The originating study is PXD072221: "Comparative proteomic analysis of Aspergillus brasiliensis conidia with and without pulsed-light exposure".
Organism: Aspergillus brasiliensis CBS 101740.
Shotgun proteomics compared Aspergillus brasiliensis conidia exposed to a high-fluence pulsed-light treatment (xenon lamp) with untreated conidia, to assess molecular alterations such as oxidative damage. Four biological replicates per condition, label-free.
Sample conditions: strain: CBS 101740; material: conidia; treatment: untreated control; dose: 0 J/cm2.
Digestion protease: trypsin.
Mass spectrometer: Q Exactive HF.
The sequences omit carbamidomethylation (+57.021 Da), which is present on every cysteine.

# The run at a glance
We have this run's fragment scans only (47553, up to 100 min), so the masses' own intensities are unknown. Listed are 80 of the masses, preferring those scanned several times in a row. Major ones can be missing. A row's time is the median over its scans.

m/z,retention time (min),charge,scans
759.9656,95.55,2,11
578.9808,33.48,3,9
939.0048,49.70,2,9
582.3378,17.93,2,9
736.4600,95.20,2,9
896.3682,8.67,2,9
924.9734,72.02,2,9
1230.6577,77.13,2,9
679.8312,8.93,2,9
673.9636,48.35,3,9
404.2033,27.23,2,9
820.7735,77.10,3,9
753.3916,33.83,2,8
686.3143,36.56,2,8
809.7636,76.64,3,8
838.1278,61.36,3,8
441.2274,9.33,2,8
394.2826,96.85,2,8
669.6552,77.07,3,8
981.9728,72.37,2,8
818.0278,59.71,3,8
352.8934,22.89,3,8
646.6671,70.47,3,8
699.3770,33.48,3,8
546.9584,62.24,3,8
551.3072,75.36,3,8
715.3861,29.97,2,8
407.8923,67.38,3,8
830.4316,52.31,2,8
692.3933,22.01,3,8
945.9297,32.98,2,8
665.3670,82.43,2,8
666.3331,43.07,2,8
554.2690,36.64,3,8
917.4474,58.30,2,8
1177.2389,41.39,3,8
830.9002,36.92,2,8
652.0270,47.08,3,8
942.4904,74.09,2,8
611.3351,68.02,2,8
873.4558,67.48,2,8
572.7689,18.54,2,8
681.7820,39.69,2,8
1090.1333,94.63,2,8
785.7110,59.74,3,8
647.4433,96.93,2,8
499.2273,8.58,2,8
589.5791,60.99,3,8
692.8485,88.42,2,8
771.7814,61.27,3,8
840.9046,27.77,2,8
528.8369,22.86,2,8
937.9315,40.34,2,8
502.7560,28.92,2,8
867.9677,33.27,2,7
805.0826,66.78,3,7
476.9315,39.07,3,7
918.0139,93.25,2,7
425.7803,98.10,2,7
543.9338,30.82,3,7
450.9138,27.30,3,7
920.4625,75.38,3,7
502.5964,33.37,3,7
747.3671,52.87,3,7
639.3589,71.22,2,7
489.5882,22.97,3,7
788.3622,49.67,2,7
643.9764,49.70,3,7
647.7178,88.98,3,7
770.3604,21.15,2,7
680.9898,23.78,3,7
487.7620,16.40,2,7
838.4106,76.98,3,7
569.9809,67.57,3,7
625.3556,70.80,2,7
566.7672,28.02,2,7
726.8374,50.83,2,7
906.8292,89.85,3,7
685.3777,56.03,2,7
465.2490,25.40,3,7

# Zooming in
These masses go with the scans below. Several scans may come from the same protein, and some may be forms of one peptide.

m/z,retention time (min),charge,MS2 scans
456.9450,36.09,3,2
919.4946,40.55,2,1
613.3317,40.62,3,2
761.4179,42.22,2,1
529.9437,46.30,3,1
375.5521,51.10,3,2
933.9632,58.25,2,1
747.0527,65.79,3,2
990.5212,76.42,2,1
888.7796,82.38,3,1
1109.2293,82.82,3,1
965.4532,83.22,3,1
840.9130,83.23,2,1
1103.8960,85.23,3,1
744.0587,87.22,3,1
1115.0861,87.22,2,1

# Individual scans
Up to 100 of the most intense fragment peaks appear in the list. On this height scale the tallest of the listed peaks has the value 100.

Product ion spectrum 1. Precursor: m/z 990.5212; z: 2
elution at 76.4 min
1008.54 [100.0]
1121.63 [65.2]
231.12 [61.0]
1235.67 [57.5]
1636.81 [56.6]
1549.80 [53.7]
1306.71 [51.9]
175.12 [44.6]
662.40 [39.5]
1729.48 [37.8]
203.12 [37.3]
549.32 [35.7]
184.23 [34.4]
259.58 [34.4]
Best hit: MVLSGGEANLASTSILFNR
Probability correct: 90%
Annotation: y1 = 175.12 | y4 = 549.32 | y5 = 662.40 | y9 = 1008.54 | y10 = 1121.63 | y11 = 1235.67 | y12 = 1306.71 | y15 = 1549.80 | y16 = 1636.81 | b2 = 231.12 | a2 = 203.12

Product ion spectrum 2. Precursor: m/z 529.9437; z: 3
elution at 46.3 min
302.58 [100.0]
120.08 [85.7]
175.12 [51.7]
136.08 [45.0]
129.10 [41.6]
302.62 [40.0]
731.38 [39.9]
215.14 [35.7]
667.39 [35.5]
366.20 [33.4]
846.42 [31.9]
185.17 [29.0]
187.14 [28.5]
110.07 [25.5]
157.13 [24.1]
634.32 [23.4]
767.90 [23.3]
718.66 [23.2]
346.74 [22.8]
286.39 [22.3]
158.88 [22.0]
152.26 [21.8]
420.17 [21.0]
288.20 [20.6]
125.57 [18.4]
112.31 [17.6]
Best hit: QAADILSSAPAM(ox)QIR
Probability correct: 60%
Annotation: y1 = 175.12 | y2 = 288.20 | y6 = 731.38 | y6++ = 366.20 | y6-CH4SO = 667.39

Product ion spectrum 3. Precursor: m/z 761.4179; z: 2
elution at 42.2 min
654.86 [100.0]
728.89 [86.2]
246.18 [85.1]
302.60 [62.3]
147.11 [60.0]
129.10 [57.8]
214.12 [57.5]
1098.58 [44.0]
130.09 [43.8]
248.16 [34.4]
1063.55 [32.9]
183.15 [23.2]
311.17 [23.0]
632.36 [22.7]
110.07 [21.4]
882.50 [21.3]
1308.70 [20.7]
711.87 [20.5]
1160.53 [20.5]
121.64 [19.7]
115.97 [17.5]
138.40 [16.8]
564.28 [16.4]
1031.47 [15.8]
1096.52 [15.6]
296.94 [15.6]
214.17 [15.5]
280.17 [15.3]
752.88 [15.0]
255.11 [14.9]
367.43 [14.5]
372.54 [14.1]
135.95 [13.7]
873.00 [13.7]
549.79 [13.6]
Best hit: VNPLSEHLTAVDVK
Probability correct: 99%
Annotation: y1 = 147.11 | y2 = 246.18 | y6 = 632.36 | y8 = 882.50 | y10 = 1098.58 | y10++ = 549.79 | y12 = 1308.70 | y12++ = 654.86 | b2 = 214.12 | b3 = 311.17 | y1-H2O = 129.10 | y1-NH3 = 130.09 | Imm-H = 110.07

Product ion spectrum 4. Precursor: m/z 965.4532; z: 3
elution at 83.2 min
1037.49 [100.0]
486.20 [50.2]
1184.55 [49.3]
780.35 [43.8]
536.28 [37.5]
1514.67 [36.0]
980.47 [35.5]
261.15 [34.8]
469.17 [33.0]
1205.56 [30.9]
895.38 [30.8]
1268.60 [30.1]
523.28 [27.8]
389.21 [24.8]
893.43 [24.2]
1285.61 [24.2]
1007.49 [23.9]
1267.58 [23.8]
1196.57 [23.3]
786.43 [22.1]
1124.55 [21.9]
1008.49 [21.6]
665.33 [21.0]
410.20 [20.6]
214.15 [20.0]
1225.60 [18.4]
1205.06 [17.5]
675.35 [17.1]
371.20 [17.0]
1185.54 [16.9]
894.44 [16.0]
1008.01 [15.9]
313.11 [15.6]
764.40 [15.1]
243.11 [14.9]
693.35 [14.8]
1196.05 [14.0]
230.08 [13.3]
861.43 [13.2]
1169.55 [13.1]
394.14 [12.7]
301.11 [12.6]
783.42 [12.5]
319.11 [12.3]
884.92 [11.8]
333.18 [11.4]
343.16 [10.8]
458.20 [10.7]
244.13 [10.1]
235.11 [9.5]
Best hit: NAGGGEPPSGALSTAINDTFGSLDEFQNK
Probability correct: 99%
Annotation: y2 = 261.15 | y3 = 389.21 | y4 = 536.28 | y5 = 665.33 | y6 = 780.35 | y7 = 893.43 | y8 = 980.47 | y9 = 1037.49 | y10 = 1184.55 | y11 = 1285.61 | y13 = 1514.67 | y23++ = 1205.06 | b3 = 243.11 | b6 = 486.20 | b11 = 895.38 | b12 = 1008.49 | b14 = 1196.57 | b15 = 1267.58 | y2-NH3 = 244.13 | y3-H2O = 371.20 | y11-NH3 = 1268.60 | y23-H2O++ = 1196.05 | b6-NH3 = 469.17 | a6 = 458.20 | ND internal = 230.08 | GGGE internal = 301.11 | IND internal = 343.16 | PPSGA internal = 410.20 | PPSGAL internal = 523.28 | y23++ M+1 = 1205.56

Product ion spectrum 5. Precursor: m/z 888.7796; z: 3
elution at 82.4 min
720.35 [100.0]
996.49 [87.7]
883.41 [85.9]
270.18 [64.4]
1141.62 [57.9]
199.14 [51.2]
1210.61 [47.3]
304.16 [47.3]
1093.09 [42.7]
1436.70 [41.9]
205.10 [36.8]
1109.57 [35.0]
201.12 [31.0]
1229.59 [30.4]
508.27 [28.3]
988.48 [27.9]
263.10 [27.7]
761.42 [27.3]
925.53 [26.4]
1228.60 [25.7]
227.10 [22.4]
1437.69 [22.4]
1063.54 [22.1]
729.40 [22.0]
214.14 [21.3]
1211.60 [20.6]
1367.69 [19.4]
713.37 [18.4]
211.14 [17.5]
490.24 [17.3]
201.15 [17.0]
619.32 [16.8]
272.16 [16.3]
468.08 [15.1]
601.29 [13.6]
Best hit: GFVFYSVGKDQPETILYPDFWR
Probability correct: 90%
Annotation: y3 = 508.27 | y5 = 720.35 | y6 = 883.41 | y7 = 996.49 | y8 = 1109.57 | y9 = 1210.61 | y11 = 1436.70 | b2 = 205.10 | b3 = 304.16 | b11 = 1228.60 | y7-NH3++ = 490.24 | b13-NH3 = 1437.69 | PE internal = 227.10 | DF internal = 263.10 | b11 M+1 = 1229.59

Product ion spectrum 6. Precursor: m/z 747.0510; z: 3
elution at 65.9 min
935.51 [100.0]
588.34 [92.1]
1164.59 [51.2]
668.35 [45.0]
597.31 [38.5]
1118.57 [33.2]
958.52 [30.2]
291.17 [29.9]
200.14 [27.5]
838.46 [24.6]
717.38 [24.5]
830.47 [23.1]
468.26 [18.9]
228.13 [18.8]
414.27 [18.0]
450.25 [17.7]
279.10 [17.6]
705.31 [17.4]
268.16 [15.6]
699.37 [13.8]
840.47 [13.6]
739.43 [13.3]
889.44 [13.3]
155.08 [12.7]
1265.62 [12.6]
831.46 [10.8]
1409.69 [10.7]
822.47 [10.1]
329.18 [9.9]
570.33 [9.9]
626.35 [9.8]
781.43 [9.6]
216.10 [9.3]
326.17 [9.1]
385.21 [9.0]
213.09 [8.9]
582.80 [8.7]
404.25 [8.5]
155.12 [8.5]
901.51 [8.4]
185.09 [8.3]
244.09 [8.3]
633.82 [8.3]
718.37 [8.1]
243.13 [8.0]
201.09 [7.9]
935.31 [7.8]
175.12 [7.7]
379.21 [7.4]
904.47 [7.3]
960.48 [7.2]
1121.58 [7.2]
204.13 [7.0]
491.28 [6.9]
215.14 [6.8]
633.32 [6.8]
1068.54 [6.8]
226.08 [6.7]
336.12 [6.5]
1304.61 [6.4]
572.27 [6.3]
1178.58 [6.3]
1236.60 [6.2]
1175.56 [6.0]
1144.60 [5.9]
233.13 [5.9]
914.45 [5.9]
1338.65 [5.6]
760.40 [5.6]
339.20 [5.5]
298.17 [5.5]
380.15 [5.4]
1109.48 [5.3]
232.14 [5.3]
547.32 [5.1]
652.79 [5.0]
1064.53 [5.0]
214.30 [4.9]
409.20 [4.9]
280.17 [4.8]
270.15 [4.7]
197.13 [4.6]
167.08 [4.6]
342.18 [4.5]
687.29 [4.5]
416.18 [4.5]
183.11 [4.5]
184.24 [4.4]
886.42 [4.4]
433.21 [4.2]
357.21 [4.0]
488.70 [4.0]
Best hit: KATLPDLTYDYGALEPSISGK
Probability correct: 99%
Annotation: y2 = 204.13 | y3 = 291.17 | y4 = 404.25 | y5 = 491.28 | y6 = 588.34 | y7 = 717.38 | y8 = 830.47 | y9 = 901.51 | y10 = 958.52 | y11 = 1121.58 | y12 = 1236.60 | b2 = 200.14 | b4 = 414.27 | b6 = 626.35 | b7 = 739.43 | b8 = 840.47 | b10 = 1118.57 | b12 = 1338.65 | b13 = 1409.69 | y6-H2O = 570.33 | y7-H2O = 699.37 | b2-NH3 = 183.11 | b8-H2O = 822.47 | PSI-H2O internal = 280.17 | PSI internal = 298.17 | LPD internal = 326.17 | DYG internal = 336.12 | TYD internal = 380.15 | PDLTYD internal = 705.31

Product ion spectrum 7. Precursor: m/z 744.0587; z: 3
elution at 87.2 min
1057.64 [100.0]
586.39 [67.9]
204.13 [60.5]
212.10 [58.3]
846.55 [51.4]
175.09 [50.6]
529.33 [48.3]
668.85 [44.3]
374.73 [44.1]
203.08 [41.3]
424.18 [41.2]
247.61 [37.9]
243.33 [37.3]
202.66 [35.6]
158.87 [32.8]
Best hit: MAEYSVTTAFAPNFLVALVGK isolated at M+1
Probability correct: 90%
Annotation: y2 = 204.13 | y6 = 586.39 | y8 = 846.55 | y10 = 1057.64 | y10++ = 529.33 | b2 = 203.08 | a2 = 175.09 | PN internal = 212.10

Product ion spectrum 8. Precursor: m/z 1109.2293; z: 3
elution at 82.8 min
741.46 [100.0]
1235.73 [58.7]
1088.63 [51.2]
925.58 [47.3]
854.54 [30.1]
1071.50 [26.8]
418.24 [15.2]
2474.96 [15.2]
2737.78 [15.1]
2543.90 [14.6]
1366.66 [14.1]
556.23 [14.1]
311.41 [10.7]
Best hit: LQELAHTYDPSGTVQSM(ox)DVFYAIPLLSVGR isolated at M+2
Probability correct: 60%
Annotation: y4 = 418.24 | y7 = 741.46 | y8 = 854.54 | y9 = 925.58 | y10 = 1088.63 | y11 = 1235.73 | b9 = 1071.50

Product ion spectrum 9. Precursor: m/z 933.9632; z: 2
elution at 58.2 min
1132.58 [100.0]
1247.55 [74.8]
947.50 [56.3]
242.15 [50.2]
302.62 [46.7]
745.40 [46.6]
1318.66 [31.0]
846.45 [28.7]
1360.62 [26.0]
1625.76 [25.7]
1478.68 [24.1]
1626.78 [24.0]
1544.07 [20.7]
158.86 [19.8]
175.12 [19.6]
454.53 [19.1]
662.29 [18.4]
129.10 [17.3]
Best hit: LQFCSVGQTTPTLQMR
Probability correct: 99%
Annotation: y1 = 175.12 | y6 = 745.40 | y7 = 846.45 | y8 = 947.50 | y10 = 1132.58 | y12 = 1318.66 | b2 = 242.15

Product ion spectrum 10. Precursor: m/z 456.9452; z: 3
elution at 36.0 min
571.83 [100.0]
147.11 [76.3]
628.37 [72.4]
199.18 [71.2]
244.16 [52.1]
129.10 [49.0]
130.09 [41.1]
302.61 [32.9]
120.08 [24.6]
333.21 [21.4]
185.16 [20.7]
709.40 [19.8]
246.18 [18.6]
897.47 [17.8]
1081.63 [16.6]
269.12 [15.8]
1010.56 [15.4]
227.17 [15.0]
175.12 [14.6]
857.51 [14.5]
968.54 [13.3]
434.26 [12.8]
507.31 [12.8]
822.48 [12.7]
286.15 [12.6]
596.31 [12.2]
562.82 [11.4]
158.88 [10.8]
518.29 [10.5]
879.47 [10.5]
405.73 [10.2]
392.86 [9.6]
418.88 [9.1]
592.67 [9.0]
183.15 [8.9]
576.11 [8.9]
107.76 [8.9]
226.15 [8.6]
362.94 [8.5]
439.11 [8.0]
Best hit: LLERPNVLTSVK
Probability correct: 99%
Annotation: y1 = 147.11 | y2 = 246.18 | y3 = 333.21 | y4 = 434.26 | y8 = 857.51 | y9++ = 507.31 | y10++ = 571.83 | y11++ = 628.37 | b2 = 227.17 | b7 = 822.48 | y1-H2O = 129.10 | y1-NH3 = 130.09 | y10-H2O++ = 562.82 | a2 = 199.18 | ER internal = 286.15

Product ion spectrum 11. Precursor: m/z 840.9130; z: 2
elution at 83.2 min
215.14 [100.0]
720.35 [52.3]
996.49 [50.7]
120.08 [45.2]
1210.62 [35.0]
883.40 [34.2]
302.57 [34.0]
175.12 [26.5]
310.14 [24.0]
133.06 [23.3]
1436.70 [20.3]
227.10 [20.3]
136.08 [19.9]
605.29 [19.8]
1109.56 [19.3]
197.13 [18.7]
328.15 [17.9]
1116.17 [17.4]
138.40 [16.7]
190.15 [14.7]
Best hit: DQPETILYPDFWR isolated at M+1
Probability correct: 99%
Annotation: y1 = 175.12 | y5 = 720.35 | y6 = 883.40 | y7 = 996.49 | y8 = 1109.56 | y9 = 1210.62 | y11 = 1436.70 | y4-H2O = 605.29 | TI-H2O internal = 197.13 | TI internal = 215.14 | PE internal = 227.10 | PET-H2O internal = 310.14 | PET internal = 328.15 | Imm-F = 120.08 | Imm-Y = 136.08

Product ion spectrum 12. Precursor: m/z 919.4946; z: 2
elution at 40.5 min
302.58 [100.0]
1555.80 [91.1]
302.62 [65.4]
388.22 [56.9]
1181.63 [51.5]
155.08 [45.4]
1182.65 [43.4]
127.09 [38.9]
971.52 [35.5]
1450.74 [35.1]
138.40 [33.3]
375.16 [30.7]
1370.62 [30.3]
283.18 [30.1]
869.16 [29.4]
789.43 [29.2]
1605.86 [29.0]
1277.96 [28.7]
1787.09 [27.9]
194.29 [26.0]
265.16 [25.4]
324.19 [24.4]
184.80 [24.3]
Best hit: GPKPYNPIVQLQDGPSK
Probability correct: 90%
Annotation: y4 = 388.22 | y9 = 971.52 | y11 = 1181.63 | y14 = 1555.80 | b2 = 155.08 | b3 = 283.18 | b13 = 1450.74 | b3-H2O = 265.16 | a2 = 127.09 | PYN internal = 375.16

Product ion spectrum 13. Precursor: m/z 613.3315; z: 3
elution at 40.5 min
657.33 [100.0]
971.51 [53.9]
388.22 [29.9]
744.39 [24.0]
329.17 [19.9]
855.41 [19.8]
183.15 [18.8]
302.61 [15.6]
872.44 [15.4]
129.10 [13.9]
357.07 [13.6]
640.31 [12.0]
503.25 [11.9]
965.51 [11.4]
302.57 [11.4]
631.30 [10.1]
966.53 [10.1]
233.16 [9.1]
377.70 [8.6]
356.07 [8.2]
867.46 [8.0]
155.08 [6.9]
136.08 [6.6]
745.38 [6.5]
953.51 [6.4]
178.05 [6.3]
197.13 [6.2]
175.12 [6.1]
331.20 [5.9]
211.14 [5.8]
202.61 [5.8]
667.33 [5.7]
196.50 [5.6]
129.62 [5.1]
Same neutral mass as scan 12, in a different charge state and at about the same time. Shared peaks include scan 12's b2, y4 and y9.
Best hit: GPKPYNPIVQLQDGPSK
Probability correct: 99%
Annotation: y3 = 331.20 | y4 = 388.22 | y5 = 503.25 | y6 = 631.30 | y7 = 744.39 | y8 = 872.44 | y9 = 971.51 | b2 = 155.08 | b6 = 657.33 | b6++ = 329.17 | b7++ = 377.70 | b8 = 867.46 | b9 = 966.53 | y1-H2O = 129.10 | y8-NH3 = 855.41 | y9-H2O = 953.51 | b6-NH3 = 640.31 | PI-CO internal = 183.15 | PI internal = 211.14 | Imm-Y = 136.08

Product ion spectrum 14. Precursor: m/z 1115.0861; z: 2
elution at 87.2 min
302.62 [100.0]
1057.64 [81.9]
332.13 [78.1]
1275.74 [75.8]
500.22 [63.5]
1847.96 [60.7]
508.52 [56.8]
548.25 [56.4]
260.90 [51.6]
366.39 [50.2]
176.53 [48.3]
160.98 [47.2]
Best hit: MAEYSVTTAFAPNFLVALVGK
Probability correct: 60%
Annotation: y10 = 1057.64 | y12 = 1275.74 | b3 = 332.13

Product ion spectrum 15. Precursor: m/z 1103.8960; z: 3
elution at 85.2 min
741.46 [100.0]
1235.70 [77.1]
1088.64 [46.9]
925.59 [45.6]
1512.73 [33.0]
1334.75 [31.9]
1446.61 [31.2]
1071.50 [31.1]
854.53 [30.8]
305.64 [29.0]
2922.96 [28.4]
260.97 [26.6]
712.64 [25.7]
Best hit: LQELAHTYDPSGTVQSMDVFYAIPLLSVGR isolated at M+2
Probability correct: 60%
Annotation: y7 = 741.46 | y8 = 854.53 | y9 = 925.59 | y10 = 1088.64 | y11 = 1235.70 | y12 = 1334.75 | b9 = 1071.50 | b14 = 1512.73

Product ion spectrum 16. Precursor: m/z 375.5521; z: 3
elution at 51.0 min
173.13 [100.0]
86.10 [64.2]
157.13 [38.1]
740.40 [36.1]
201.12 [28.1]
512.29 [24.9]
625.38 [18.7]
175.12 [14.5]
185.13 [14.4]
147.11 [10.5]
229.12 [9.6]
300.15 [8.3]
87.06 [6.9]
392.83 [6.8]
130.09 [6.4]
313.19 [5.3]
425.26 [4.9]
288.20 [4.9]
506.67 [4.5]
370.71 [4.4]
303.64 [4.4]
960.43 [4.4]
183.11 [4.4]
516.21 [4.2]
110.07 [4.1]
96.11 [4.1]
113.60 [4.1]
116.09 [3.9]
Best hit: SLALDLSHLR
Probability correct: 99%
Annotation: y1 = 175.12 | y2 = 288.20 | y3 = 425.26 | y4 = 512.29 | y5 = 625.38 | y5++ = 313.19 | y6 = 740.40 | y6++ = 370.71 | b2 = 201.12 | b2-H2O = 183.11 | a2 = 173.13 | LA-CO internal = 157.13 | LA internal = 185.13 | LD internal = 229.12 | ALD internal = 300.15 | Imm-L/I = 86.10 | Imm-H = 110.07

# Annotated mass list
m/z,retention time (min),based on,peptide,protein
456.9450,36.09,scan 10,LLERPNVLTSVK,Carrier domain-containing protein (A0A1L9UCM5)
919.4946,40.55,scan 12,GPKPYNPIVQLQDGPSK,Carrier domain-containing protein (A0A1L9UCM5)
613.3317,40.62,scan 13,GPKPYNPIVQLQDGPSK,Carrier domain-containing protein (A0A1L9UCM5)
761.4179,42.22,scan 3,VNPLSEHLTAVDVK,Band 7 domain-containing protein (A0A1L9UWD1)
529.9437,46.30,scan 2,QAADILSSAPAM(ox)QIR (uncertain),"Band 7 domain-containing protein (A0A1L9UWD1), if the peptide is right"
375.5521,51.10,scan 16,SLALDLSHLR,Carrier domain-containing protein (A0A1L9UCM5)
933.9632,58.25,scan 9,LQFCSVGQTTPTLQMR,Carrier domain-containing protein (A0A1L9UCM5)
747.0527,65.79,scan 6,KATLPDLTYDYGALEPSISGK,Superoxide dismutase (A0A1L9UH95)
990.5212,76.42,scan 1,MVLSGGEANLASTSILFNR,Carrier domain-containing protein (A0A1L9UCM5)
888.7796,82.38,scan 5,GFVFYSVGKDQPETILYPDFWR,Carrier domain-containing protein (A0A1L9UCM5)
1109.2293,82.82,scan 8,LQELAHTYDPSGTVQSM(ox)DVFYAIPLLSVGR isolated at M+2 (uncertain),"Carrier domain-containing protein (A0A1L9UCM5), if the peptide is right"
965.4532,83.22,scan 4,NAGGGEPPSGALSTAINDTFGSLDEFQNK,Superoxide dismutase (A0A1L9UH95)
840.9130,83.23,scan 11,DQPETILYPDFWR isolated at M+1,Carrier domain-containing protein (A0A1L9UCM5)
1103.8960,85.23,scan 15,LQELAHTYDPSGTVQSMDVFYAIPLLSVGR isolated at M+2 (uncertain),"Carrier domain-containing protein (A0A1L9UCM5), if the peptide is right"
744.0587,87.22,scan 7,MAEYSVTTAFAPNFLVALVGK isolated at M+1,Carrier domain-containing protein (A0A1L9UCM5)
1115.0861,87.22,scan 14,MAEYSVTTAFAPNFLVALVGK (uncertain),"Carrier domain-containing protein (A0A1L9UCM5), if the peptide is right"

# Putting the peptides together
- Scans 1, 5, 7, 9, 10, 11, 12, 13 and 16: 8 peptides of Carrier domain-containing protein (ASPBRDRAFT_131188, A0A1L9UCM5). These scans cover residues 20-41, 109-120, 245-265, 277-305, 345-360 and 644-660 of its 925 residues. Scans 8, 14 and 15 may belong here too.
- Scans 4 and 6: 2 peptides of Superoxide dismutase (ASPBRDRAFT_43960, A0A1L9UH95). These scans cover residues 36-56 and 120-148 of its 231 residues.